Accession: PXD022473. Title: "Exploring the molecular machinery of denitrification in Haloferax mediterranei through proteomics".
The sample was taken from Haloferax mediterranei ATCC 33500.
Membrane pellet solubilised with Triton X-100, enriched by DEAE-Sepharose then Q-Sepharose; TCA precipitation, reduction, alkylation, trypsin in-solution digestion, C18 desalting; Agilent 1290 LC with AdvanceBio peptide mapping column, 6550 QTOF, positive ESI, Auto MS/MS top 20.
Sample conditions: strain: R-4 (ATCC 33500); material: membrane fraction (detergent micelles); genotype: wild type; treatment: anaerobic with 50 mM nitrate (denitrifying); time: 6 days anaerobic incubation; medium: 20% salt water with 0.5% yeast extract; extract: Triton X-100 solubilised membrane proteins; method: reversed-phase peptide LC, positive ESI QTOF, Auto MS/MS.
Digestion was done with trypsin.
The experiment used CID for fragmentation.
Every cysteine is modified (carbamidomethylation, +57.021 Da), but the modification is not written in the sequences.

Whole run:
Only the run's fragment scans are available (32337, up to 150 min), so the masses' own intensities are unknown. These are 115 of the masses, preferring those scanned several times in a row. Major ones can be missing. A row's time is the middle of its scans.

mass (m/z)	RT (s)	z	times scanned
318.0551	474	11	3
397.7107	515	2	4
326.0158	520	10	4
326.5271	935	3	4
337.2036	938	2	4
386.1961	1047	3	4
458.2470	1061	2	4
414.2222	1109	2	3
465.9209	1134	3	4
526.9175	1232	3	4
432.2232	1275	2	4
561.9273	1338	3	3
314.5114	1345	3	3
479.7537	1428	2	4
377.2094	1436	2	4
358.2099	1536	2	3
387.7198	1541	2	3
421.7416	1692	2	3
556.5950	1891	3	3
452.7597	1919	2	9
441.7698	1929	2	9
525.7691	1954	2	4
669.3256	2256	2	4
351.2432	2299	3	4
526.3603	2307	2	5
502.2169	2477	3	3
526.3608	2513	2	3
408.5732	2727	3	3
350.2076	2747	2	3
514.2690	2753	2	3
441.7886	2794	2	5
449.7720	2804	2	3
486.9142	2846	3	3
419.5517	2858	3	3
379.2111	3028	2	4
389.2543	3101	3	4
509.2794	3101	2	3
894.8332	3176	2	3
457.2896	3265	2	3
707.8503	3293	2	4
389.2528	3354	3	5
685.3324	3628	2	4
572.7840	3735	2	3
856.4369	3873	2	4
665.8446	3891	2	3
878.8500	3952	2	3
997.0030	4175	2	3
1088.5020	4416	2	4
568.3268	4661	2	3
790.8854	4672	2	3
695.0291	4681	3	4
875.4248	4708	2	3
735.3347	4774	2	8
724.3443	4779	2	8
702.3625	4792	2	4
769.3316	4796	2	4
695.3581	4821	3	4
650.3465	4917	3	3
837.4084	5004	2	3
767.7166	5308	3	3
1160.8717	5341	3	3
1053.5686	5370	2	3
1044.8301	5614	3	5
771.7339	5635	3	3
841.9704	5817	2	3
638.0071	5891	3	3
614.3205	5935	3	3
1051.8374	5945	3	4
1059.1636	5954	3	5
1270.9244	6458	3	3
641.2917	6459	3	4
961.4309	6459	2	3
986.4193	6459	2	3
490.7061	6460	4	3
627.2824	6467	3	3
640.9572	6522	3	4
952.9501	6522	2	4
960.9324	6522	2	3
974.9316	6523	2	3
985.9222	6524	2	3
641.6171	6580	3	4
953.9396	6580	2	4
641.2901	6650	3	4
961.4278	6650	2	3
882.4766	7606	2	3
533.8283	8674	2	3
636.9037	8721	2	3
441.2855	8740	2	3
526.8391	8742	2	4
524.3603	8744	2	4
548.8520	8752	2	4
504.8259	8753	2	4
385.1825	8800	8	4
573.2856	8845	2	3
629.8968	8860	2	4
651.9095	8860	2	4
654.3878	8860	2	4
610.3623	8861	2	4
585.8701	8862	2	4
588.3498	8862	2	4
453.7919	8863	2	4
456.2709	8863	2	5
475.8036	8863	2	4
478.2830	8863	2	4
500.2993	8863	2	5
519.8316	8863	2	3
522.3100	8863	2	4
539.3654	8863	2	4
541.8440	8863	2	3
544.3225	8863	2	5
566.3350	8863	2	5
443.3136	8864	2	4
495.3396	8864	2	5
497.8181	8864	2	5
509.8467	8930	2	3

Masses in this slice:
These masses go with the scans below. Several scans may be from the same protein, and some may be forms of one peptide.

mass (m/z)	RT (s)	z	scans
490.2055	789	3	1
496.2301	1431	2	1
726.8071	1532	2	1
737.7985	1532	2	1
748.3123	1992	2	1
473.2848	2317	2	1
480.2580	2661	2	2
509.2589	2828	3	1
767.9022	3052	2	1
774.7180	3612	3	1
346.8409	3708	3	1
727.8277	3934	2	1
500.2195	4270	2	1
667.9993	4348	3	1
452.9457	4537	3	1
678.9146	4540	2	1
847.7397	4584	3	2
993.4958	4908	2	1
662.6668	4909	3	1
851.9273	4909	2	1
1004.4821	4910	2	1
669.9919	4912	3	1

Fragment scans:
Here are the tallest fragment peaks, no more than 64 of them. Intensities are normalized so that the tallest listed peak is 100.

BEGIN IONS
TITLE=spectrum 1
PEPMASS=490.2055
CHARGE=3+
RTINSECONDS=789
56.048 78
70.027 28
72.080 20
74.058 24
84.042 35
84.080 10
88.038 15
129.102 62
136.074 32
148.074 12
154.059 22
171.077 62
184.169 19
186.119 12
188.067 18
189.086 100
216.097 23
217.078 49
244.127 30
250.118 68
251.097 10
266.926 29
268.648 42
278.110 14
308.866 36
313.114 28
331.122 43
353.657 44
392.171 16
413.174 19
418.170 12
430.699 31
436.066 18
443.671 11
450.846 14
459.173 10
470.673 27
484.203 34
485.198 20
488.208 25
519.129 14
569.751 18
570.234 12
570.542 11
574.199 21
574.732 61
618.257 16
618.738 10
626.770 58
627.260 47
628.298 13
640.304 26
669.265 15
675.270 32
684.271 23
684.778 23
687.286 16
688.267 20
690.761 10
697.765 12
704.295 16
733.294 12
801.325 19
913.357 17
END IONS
Sequence: TDNYDGVHDM(ox)TGK
Posterior probability: 0.99
Identified fragments:
72.080 → V immonium
84.080 → K-NH3 immonium
88.038 → D immonium
129.102 → y1-H2O
136.074 → Y immonium
189.086 → a2
217.078 → b2
313.114 → b3-H2O
331.122 → b3
430.699 → y8++
484.203 → p-H2O+++
488.208 → y9++
569.751 → y10++
574.199 → b10-NH3++
618.257 → y11-NH3++
626.770 → y11++
675.270 → y12-H2O++
684.271 → y12++
684.778 → y12++ 13C
687.286 → y6-NH3
704.295 → y6

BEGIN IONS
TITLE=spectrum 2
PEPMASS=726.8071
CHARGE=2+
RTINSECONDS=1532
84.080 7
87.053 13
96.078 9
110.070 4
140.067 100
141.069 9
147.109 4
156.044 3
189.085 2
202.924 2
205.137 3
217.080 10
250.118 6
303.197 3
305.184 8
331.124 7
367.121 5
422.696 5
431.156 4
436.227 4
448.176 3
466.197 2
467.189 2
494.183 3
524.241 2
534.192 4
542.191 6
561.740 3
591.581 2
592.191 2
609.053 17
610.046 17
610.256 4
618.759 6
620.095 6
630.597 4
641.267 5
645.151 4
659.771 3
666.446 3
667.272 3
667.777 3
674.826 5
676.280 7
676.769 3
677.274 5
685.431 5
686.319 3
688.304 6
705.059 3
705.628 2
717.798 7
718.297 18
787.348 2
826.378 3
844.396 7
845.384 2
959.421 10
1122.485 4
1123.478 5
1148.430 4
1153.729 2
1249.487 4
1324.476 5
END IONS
Compared with scan 1, the neutral mass is about 16.00 Da lighter. Recurring here: scan 1's b2 and b3. Moved by the same mass, divided by the ion's charge: that scan's y6 to 688.304, y8++ to 422.696, y10++ to 561.740, y11++ to 618.759, y12++ to 676.280.
Sequence: TDNYDGVHDMTGK
Posterior probability: 0.99
Identified fragments:
84.080 → K-NH3 immonium
87.053 → N immonium
110.070 → H immonium
189.085 → a2
217.080 → b2
305.184 → y3
331.124 → b3
422.696 → y8++
436.227 → y4
494.183 → b4
561.740 → y10++
592.191 → b5-NH3
610.256 → y11-NH3++
618.759 → y11++
667.272 → y12-H2O++
667.777 → y12-NH3++
676.280 → y12++
688.304 → y6
717.798 → p-H2O++
718.297 → p-NH3++
826.378 → y8-H2O
844.396 → y8
959.421 → y9
1122.485 → y10
1148.430 → b10
1249.487 → b11

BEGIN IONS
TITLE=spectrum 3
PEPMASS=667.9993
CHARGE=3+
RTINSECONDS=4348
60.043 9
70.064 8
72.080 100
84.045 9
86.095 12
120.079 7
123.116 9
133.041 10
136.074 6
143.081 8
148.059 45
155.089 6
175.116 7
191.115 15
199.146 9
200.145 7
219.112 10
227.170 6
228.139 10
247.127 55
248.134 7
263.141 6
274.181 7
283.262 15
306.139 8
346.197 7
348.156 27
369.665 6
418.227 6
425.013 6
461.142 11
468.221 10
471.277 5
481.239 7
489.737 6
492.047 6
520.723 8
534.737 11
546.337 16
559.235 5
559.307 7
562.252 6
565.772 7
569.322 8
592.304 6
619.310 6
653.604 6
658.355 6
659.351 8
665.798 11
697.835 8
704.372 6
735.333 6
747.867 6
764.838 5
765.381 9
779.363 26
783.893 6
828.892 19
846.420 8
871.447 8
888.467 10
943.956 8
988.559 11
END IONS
Sequence: YVCVPHEQLGM(ox)VGAVVVE
Posterior probability: 0.90
Identified fragments:
70.064 → P immonium
72.080 → V immonium
84.045 → E-H2O immonium
86.095 → L/I immonium
136.074 → Y immonium
148.059 → y1
247.127 → y2
263.141 → b2
346.197 → y3
665.798 → b11++
735.333 → b13-NH3++
779.363 → b14++
828.892 → b15++

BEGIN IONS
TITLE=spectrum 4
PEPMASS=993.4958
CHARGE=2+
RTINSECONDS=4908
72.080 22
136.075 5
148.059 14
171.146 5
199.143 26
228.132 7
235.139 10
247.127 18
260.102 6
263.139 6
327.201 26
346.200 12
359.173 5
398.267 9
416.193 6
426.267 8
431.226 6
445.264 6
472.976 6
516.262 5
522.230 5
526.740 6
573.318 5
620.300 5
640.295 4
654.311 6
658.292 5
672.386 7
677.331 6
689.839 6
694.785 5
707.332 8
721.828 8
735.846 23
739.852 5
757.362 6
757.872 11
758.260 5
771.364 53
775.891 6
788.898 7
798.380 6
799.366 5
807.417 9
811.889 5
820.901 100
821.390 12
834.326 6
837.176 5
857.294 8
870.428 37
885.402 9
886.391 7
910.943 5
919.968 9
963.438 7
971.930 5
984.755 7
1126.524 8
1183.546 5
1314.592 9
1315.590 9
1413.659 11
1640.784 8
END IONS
Relative to scan 3, this peptide measures about 16.00 Da lighter. The peaks in common include scan 3's b2, y1, y2 and y3. Shifted by that mass, divided by the ion's charge: that scan's b14++ to 771.364, b15++ to 820.901.
Sequence: YVCVPHEQLGMVGAVVVE
Posterior probability: 0.99
Identified fragments:
72.080 → V immonium
136.075 → Y immonium
148.059 → y1
199.143 → internal-VV
228.132 → internal-VGA
235.139 → a2
247.127 → y2
263.139 → b2
327.201 → internal-VGAV
346.200 → y3
359.173 → internal-VCV
445.264 → y4
522.230 → b4
573.318 → y6
672.386 → y7
707.332 → b12++
735.846 → b13++
771.364 → b14++
811.889 → b15-H2O++
820.901 → b15++
870.428 → b16++
885.402 → b7
919.968 → b17++
1126.524 → b9
1183.546 → b10
1314.592 → b11
1315.590 → b11 13C
1413.659 → b12
1640.784 → b15

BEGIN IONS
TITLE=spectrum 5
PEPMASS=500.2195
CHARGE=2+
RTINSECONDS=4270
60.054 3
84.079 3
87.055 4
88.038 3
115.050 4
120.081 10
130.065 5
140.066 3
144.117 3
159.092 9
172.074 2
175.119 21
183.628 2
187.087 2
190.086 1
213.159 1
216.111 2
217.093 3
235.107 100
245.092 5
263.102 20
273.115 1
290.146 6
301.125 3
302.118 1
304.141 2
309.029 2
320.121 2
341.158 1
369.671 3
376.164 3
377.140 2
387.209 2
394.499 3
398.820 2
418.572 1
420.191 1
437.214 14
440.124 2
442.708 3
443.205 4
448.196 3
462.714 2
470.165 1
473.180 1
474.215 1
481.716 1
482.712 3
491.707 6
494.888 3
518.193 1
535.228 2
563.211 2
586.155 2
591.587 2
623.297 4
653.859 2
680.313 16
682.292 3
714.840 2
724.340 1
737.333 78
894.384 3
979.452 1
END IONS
Sequence: DFGGWFDR
Posterior probability: 0.99
Identified fragments:
87.055 → internal-GG-CO
88.038 → a1
115.050 → internal-GG
120.081 → F immonium
159.092 → W immonium
175.119 → y1
235.107 → a2
245.092 → b2-H2O
263.102 → b2
273.115 → y2-NH3
290.146 → y2
302.118 → b3-H2O
320.121 → b3
377.140 → b4
420.191 → y3-NH3
437.214 → y3
442.708 → y7++
448.196 → internal-FGGW
491.707 → p-NH3++
623.297 → y4
680.313 → y5
737.333 → y6

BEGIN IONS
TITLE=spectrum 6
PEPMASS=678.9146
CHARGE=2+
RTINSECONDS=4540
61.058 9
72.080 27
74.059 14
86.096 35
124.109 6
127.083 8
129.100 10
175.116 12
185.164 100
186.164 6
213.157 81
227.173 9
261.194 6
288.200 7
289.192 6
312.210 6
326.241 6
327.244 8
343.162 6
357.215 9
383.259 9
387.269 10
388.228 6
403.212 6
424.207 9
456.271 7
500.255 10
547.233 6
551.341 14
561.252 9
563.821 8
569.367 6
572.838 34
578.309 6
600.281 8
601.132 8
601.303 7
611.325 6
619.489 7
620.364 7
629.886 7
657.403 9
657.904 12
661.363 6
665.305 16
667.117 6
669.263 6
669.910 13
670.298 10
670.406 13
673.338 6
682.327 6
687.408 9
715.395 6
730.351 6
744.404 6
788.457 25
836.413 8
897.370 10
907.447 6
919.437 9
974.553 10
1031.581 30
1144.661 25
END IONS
Sequence: VILGSVTEK(carb)VLR
Posterior probability: 0.85
Alternative assignments: none of these, probability 0.15
Identified fragments:
72.080 → V immonium
74.059 → T immonium
86.096 → L/I immonium
175.116 → y1
185.164 → a2
213.157 → b2
227.173 → internal-IL
288.200 → y2
326.241 → b3
383.259 → b4
387.269 → y3
551.341 → b6-H2O
563.821 → y10-H2O++
569.367 → b6
572.838 → y10++
620.364 → y11-H2O++
669.910 → p-H2O++
670.406 → b7
687.408 → y5
788.457 → y6
974.553 → y8
1031.581 → y9
1144.661 → y10

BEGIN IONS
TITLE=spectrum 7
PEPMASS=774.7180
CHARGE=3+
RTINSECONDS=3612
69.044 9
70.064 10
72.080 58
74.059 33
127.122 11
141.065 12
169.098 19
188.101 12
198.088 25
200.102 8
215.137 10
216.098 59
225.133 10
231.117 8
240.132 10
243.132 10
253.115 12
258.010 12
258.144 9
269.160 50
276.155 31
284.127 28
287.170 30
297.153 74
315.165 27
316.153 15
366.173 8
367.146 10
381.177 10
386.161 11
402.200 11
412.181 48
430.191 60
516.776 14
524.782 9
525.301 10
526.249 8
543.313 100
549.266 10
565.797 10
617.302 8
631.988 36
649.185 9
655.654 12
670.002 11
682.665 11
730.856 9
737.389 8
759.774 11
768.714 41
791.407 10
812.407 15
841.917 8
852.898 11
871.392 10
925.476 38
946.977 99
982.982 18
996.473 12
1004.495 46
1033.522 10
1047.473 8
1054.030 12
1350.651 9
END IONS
Sequence: none found

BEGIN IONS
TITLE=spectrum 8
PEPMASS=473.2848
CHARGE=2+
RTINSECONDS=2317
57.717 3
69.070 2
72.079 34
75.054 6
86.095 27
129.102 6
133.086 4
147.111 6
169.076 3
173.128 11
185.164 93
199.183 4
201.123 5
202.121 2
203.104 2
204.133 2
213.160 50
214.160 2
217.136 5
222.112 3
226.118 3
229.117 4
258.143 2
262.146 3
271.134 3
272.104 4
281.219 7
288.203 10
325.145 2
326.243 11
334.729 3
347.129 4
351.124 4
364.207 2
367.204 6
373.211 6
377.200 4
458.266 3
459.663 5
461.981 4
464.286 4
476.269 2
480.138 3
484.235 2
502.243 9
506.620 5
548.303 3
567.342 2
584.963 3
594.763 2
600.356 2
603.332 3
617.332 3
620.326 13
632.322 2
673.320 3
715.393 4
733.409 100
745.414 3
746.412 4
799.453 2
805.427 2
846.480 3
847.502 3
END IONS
Relative to scan 6, this peptide measures about 411.26 Da lighter. The peaks in common include that scan's b2 and b3. Moved by the same mass, divided by the ion's charge: that scan's y6 to 377.200 (y3 here), y9 to 620.326 (y6 here), y10 to 733.409 (y7 here), y10++ to 367.204 (y7++ here).
Sequence: VILGSVTEK
Posterior probability: 0.99
Identified fragments:
72.079 → V immonium
86.095 → L/I immonium
129.102 → y1-H2O
147.111 → y1
173.128 → internal-VT-CO
185.164 → a2
201.123 → internal-VT
213.160 → b2
258.143 → y2-H2O
326.243 → b3
367.204 → y7++
377.200 → y3
458.266 → y4-H2O
464.286 → p-H2O++
476.269 → y4
620.326 → y6
715.393 → y7-H2O
733.409 → y7
799.453 → b8
846.480 → y8

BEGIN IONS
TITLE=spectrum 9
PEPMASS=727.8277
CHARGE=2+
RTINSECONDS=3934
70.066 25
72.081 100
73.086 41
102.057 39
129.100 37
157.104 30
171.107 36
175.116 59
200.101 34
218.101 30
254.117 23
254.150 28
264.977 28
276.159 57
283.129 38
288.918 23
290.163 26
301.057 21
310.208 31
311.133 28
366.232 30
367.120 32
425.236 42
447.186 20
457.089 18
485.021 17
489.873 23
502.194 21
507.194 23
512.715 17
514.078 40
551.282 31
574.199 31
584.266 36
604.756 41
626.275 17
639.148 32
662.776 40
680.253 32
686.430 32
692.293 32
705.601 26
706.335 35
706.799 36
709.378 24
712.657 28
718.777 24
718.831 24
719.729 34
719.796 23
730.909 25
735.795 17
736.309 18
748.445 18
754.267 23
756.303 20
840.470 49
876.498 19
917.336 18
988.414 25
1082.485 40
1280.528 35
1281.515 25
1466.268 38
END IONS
Sequence: unassigned

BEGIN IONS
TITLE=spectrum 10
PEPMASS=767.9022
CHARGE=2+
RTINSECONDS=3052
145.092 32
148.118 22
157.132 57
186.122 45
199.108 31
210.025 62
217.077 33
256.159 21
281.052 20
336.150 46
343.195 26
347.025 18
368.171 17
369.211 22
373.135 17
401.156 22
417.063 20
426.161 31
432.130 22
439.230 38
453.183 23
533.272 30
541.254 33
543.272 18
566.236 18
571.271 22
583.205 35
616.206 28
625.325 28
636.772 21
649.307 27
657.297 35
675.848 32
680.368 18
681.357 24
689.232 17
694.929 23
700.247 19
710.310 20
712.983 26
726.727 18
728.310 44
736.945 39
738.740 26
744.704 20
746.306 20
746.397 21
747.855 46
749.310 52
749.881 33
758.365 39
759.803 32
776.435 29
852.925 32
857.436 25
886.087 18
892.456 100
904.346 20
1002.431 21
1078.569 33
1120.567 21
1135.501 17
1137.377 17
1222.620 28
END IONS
Sequence: LAAGSGSVSLEDTSIK
Posterior probability: 0.90
Identified fragments:
157.132 → a2
439.230 → b6-H2O
625.325 → b8-H2O
675.848 → y14++
892.456 → y8
1078.569 → y10
1222.620 → y12

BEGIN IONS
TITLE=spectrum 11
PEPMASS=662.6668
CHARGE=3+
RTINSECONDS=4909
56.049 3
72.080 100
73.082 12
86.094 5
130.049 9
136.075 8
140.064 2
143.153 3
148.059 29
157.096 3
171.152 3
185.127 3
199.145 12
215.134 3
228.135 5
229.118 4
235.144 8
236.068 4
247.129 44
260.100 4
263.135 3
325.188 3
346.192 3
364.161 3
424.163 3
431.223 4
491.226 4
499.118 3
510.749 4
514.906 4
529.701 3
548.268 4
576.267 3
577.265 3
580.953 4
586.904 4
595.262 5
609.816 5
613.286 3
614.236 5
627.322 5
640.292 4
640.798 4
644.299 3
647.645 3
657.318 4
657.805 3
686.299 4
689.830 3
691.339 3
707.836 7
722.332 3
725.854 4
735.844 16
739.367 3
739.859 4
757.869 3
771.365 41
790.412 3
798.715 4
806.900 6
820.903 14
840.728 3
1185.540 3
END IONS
Same neutral mass as scan 4, at another charge and at about the same time. Recurring here: scan 4's b2, b13++, b14++, b15++, y1, y2 and y3.
Sequence: YVCVPHEQLGMVGAVVVE
Posterior probability: 0.90
Identified fragments:
72.080 → V immonium
73.082 → V immonium 13C
86.094 → L/I immonium
130.049 → y1-H2O
136.075 → Y immonium
148.059 → y1
157.096 → internal-VG
199.145 → internal-VV
228.135 → internal-VGA
229.118 → y2-H2O
235.144 → a2
247.129 → y2
263.135 → b2
346.192 → y3
364.161 → internal-PHE
657.805 → b11++
735.844 → b13++
771.365 → b14++
820.903 → b15++

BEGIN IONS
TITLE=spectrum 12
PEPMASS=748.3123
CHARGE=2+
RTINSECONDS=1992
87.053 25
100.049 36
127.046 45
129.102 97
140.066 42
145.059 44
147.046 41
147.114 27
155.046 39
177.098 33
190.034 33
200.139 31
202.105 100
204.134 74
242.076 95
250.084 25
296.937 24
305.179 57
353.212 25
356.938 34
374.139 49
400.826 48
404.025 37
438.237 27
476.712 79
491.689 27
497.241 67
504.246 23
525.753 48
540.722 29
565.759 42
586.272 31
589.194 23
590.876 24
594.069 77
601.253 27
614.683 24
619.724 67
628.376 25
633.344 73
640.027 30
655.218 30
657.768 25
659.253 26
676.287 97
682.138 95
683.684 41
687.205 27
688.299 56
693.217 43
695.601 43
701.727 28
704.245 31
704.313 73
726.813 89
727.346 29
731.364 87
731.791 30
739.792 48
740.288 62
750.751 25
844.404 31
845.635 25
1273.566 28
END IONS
Relative to scan 2, the neutral mass is about 43.01 Da heavier. The peaks in common include that scan's y3, y6, y8 and y12++.
Sequence: (carb)-TDNYDGVHDMTGK
Posterior probability: 0.90
Identified fragments:
129.102 → y1-H2O
145.059 → b1
147.114 → y1
204.134 → y2
242.076 → b2-H2O
305.179 → y3
676.287 → y12++
688.299 → y6
739.792 → p-NH3++
740.288 → p-NH3++ 13C
844.404 → y8

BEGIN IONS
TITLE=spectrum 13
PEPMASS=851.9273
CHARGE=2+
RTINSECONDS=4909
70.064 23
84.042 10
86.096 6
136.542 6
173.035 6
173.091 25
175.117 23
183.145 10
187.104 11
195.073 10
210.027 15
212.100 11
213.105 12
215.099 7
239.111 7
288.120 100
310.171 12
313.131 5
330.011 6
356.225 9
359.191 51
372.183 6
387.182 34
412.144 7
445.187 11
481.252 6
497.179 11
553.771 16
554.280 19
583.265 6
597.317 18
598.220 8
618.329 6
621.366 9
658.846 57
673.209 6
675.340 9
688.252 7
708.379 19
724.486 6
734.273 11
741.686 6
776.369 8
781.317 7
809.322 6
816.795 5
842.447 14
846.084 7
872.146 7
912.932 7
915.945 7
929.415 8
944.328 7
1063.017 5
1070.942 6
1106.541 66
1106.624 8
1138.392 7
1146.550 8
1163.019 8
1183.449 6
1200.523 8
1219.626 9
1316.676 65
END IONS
Sequence: TADVPLPGSEDFSVLR
Posterior probability: 0.90
Identified fragments:
70.064 → P immonium
86.096 → L/I immonium
173.091 → b2
175.117 → y1
187.104 → internal-SV
215.099 → internal-DV
288.120 → b3
359.191 → a4
387.182 → b4
553.771 → y10++
597.317 → b6
621.366 → y5
658.846 → y12++
708.379 → y13++
1106.541 → y10
1219.626 → y11
1316.676 → y12

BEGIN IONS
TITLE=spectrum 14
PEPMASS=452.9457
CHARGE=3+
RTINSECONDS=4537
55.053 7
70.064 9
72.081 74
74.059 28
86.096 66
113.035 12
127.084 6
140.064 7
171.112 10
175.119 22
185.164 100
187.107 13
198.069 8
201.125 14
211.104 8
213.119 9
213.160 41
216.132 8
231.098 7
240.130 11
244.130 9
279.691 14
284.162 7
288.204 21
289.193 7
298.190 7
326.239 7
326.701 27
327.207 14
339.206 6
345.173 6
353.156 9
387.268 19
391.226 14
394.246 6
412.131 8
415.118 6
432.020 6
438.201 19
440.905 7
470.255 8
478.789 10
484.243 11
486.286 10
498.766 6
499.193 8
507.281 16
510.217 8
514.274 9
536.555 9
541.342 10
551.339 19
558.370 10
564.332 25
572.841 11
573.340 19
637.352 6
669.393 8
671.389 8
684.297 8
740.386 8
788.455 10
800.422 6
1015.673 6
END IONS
Same neutral mass as scan 6, at another charge and at about the same time. The peaks in common include that scan's b2, b3, y1, y2, y3, y6 and y10++.
Sequence: VILGSVTEK(carb)VLR
Posterior probability: 0.90
Identified fragments:
72.081 → V immonium
74.059 → T immonium
86.096 → L/I immonium
171.112 → internal-LG
175.119 → y1
185.164 → a2
187.107 → internal-SV
201.125 → internal-VT
213.160 → b2
231.098 → internal-TE
244.130 → internal-GSV
279.691 → y4++
288.204 → y2
326.239 → b3
387.268 → y3
478.789 → y8-H2O++
507.281 → y9-H2O++
541.342 → y4-NH3
558.370 → y4
564.332 → y10-NH3++
572.841 → y10++
669.393 → y5-H2O
788.455 → y6

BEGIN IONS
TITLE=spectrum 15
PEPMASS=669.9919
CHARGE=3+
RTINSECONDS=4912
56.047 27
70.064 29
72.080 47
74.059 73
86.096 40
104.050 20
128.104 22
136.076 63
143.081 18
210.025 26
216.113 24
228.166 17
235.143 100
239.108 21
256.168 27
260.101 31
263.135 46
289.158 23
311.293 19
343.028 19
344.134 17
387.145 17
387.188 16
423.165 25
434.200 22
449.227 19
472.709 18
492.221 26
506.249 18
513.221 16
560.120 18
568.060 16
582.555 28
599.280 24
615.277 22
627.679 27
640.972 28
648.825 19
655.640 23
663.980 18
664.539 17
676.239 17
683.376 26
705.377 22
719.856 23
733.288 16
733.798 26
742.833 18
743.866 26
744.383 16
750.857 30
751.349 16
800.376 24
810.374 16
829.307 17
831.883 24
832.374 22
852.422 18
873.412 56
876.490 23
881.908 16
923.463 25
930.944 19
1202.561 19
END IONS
Sequence: no reliable match

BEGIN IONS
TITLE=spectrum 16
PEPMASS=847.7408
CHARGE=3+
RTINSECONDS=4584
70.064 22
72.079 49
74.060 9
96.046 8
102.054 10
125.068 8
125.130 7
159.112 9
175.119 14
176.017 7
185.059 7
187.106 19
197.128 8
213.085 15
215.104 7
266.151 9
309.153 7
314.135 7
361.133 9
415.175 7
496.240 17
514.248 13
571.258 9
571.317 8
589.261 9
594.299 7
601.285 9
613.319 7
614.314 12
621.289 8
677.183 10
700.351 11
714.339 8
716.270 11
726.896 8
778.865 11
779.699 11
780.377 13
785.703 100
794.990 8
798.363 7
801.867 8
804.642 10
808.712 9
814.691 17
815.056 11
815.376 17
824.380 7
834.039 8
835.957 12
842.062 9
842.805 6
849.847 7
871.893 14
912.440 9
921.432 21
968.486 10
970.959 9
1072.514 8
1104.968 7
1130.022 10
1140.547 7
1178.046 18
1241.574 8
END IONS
Sequence: VSPDTTVVWEWTGN(deam)GGTHNVVER
Posterior probability: 0.80
Alternative assignments: VSPDTTVVWEWTGNGGTHN(deam)VVER, probability 0.10
Positional isomers that this scan does not fully resolve.
Identified fragments (top candidate):
70.064 → P immonium
72.079 → V immonium
74.060 → T immonium
102.054 → E immonium
159.112 → a2
175.119 → y1
187.106 → b2
266.151 → b3-H2O
314.135 → internal-PDT
514.248 → internal-PDTTV
601.285 → b6
613.319 → internal-PDTTVV
621.289 → y12++
700.351 → b7
714.339 → y13++
778.865 → y14++
785.703 → y21+++
842.062 → p-NH3+++
871.893 → y15++
912.440 → y16-H2O++
921.432 → y16++
968.486 → y9
970.959 → y17++
1140.547 → y11
1178.046 → y21++
1241.574 → y12

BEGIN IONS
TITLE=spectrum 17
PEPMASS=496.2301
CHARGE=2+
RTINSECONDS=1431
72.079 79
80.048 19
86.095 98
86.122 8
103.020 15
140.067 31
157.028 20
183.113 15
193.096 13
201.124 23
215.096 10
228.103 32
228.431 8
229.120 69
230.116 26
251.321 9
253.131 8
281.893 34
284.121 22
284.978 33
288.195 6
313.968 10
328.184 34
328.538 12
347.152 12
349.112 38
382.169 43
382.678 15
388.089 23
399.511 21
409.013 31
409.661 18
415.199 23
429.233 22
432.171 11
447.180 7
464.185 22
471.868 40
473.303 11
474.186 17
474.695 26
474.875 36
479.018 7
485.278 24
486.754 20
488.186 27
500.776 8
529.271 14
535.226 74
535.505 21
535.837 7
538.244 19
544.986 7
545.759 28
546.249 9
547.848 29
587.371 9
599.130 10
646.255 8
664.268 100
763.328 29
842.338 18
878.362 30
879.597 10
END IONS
Sequence: LDVEAECR
Posterior probability: 0.99
Identified fragments:
72.079 → V immonium
86.095 → L/I immonium
201.124 → a2
229.120 → b2
328.184 → b3
382.169 → y6++
464.185 → y3
535.226 → y4
646.255 → y5-H2O
664.268 → y5
763.328 → y6
878.362 → y7

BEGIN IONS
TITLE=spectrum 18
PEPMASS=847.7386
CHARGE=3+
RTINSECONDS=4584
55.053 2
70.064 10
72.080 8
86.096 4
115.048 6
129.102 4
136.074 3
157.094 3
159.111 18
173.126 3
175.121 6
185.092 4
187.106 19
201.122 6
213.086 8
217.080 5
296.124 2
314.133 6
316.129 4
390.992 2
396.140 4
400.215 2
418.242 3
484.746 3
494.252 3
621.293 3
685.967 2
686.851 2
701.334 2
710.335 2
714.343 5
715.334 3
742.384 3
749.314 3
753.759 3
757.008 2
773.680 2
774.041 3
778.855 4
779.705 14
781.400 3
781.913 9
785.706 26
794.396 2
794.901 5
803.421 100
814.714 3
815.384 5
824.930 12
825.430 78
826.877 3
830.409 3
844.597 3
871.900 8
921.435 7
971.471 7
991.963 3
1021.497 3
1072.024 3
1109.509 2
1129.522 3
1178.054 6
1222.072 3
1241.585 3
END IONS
Sequence: VSPDTTVVWEWTGN(deam)GGTHNVVER
Posterior probability: 0.80
Alternative assignments: VSPDTTVVWEWTGNGGTHN(deam)VVER, probability 0.10
Positional isomers that this scan does not fully resolve.
Identified fragments (top candidate):
70.064 → P immonium
72.080 → V immonium
159.111 → a2
175.121 → y1
187.106 → b2
296.124 → internal-PDT-H2O
314.133 → internal-PDT
484.746 → y9++
621.293 → y12++
714.343 → y13++
778.855 → y14++
781.400 → b8-H2O
785.706 → y21+++
814.714 → y22+++
871.900 → y15++
921.435 → y16++
1021.497 → y18++
1072.024 → y19++
1129.522 → y20++
1178.054 → y21++
1241.585 → y12

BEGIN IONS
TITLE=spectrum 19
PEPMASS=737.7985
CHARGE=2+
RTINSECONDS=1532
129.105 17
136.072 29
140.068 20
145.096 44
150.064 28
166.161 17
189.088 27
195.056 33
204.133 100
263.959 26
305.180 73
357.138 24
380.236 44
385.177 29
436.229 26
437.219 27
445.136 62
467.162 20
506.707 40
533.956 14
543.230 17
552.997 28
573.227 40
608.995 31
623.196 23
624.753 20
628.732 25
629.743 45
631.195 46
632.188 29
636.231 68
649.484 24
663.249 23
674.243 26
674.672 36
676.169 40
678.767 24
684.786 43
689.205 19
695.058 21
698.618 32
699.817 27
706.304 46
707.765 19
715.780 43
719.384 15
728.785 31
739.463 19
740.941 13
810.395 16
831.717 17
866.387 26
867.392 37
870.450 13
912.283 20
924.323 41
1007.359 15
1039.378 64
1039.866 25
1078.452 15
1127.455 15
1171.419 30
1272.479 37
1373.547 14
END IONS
Against scan 2, the neutral mass is about 21.98 Da heavier. Shared peaks include that scan's y3 and y4. Moved by the same mass: that scan's y8 to 866.387.
Sequence: TDNYDGVHDMTGK with a sodium ion in place of a proton (+21.982 Da) (unlocalised)
Posterior probability: 0.90
Identified fragments:
189.088 → a2
204.133 → y2
305.180 → y3
436.229 → y4
573.227 → y5
636.231 → b11++
678.767 → y12-NH3++
728.785 → p-H2O++
866.387 → y8
1039.378 → b9
1127.455 → y10-NH3
1373.547 → y12

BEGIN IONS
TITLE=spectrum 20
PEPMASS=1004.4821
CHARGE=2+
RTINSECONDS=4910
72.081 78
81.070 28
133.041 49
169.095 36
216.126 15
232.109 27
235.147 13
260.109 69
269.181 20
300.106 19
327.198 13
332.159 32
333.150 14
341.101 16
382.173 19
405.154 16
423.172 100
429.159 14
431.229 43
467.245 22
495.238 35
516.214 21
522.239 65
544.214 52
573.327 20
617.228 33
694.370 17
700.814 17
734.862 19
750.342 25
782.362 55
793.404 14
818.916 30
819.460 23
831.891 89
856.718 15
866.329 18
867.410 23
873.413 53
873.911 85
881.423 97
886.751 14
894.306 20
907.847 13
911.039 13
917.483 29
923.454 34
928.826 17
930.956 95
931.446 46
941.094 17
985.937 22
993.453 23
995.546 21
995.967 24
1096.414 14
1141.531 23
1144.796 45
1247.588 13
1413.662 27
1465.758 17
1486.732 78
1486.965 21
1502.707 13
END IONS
Sequence: no peptide assigned

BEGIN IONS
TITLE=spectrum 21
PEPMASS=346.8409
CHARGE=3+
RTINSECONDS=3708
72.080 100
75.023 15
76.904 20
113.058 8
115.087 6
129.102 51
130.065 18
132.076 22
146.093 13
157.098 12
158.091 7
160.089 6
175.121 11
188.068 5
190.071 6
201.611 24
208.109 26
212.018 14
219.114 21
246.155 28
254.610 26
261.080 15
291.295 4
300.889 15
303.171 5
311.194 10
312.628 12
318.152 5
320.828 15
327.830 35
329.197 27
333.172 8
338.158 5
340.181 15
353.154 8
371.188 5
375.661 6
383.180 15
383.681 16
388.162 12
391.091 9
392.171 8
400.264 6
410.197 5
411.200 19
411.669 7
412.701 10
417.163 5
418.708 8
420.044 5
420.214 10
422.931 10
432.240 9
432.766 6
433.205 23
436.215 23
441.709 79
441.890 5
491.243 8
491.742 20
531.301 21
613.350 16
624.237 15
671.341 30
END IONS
Sequence: none found

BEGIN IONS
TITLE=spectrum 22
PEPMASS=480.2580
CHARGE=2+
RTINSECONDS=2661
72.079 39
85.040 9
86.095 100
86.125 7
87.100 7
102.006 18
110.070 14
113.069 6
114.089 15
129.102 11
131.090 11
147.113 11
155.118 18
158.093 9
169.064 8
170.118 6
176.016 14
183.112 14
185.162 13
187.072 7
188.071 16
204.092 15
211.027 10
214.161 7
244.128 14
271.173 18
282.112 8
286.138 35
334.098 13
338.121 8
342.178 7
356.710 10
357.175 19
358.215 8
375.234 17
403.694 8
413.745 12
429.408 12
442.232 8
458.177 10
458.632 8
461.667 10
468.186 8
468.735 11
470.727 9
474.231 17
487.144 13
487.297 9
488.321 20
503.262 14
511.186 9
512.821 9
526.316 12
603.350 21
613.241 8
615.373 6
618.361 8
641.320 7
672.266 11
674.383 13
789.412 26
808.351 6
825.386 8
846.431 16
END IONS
Sequence: LGDADISIR
Posterior probability: 0.90
Identified fragments:
86.095 → L/I immonium
87.100 → L/I immonium 13C
158.093 → y1-NH3
271.173 → y2-NH3
286.138 → b3
357.175 → b4
358.215 → y3-NH3
375.234 → y3
488.321 → y4
603.350 → y5
674.383 → y6
789.412 → y7
846.431 → y8

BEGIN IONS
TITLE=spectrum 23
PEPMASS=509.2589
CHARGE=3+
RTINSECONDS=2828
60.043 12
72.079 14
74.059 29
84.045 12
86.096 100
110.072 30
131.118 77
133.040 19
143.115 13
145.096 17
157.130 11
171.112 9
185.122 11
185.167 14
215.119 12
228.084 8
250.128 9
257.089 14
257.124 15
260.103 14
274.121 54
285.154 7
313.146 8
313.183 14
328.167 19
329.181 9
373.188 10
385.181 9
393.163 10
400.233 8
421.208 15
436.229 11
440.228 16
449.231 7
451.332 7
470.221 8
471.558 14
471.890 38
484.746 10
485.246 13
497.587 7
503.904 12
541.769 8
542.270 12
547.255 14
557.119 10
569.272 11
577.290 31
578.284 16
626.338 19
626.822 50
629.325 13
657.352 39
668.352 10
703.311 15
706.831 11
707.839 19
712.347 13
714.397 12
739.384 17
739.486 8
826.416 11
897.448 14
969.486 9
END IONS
Sequence: LCVANAASAVEHGAR
Posterior probability: 0.99
Identified fragments:
60.043 → S immonium
72.079 → V immonium
84.045 → E-H2O immonium
86.096 → L/I immonium
110.072 → H immonium
257.124 → internal-ANA
274.121 → b2
285.154 → internal-VAN
329.181 → internal-ASAV
373.188 → b3
440.228 → y4
449.231 → y9++
471.558 → y14+++
484.746 → y10++
485.246 → y10++ 13C
541.769 → y11++
569.272 → y5
577.290 → y12++
626.822 → y13++
668.352 → y6
706.831 → y14++
739.384 → y7
826.416 → y8
897.448 → y9

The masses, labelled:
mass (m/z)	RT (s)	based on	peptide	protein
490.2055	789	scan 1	TDNYDGVHDM(ox)TGK	hcp5
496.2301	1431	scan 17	LDVEAECR	glpA
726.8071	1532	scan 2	TDNYDGVHDMTGK	hcp5
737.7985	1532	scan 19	TDNYDGVHDMTGK, carrying a sodium ion in place of a proton (+21.982 Da) at an undetermined site	hcp5
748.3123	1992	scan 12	(carb)-TDNYDGVHDMTGK	hcp5
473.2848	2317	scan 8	VILGSVTEK	usp22
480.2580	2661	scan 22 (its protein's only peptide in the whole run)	LGDADISIR	Amino acid-binding protein (I3R8T2) (rests on one peptide)
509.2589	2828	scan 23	LCVANAASAVEHGAR	glpA
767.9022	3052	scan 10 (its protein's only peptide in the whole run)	LAAGSGSVSLEDTSIK	flgB2 (rests on one peptide)
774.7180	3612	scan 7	unlabelled	-
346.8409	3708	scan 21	unlabelled	-
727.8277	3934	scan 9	unlabelled	-
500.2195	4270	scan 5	DFGGWFDR	hcp5
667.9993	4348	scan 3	YVCVPHEQLGM(ox)VGAVVVE	hcp5
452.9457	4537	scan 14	VILGSVTEK(carb)VLR	usp22
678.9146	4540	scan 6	VILGSVTEK(carb)VLR	usp22
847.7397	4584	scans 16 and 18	VSPDTTVVWEWTGN(deam)GGTHNVVER (site uncertain)	hcp5
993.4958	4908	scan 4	YVCVPHEQLGMVGAVVVE	hcp5
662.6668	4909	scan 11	YVCVPHEQLGMVGAVVVE	hcp5
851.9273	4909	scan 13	TADVPLPGSEDFSVLR	glpA
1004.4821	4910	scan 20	unlabelled	-
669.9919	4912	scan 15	unlabelled	-

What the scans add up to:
- Scans 1, 2, 3, 4, 5, 11, 12, 16, 18 and 19: 4 peptides of Halocyanin (hcp5, I3R3N3). These scans cover residues 52-72, 98-120 and 149-166 of its 166 residues.
- Scans 6, 8 and 14: 2 peptides of Universal stress protein (usp22, I3R9Q8). These scans cover residues 127-138 of its 154 residues.
- Scans 13, 17 and 23: 3 peptides of Glycerol-3-phosphate dehydrogenase (glpA, I3R4Z5). These scans cover residues 149-163 and 378-401 of its 590 residues.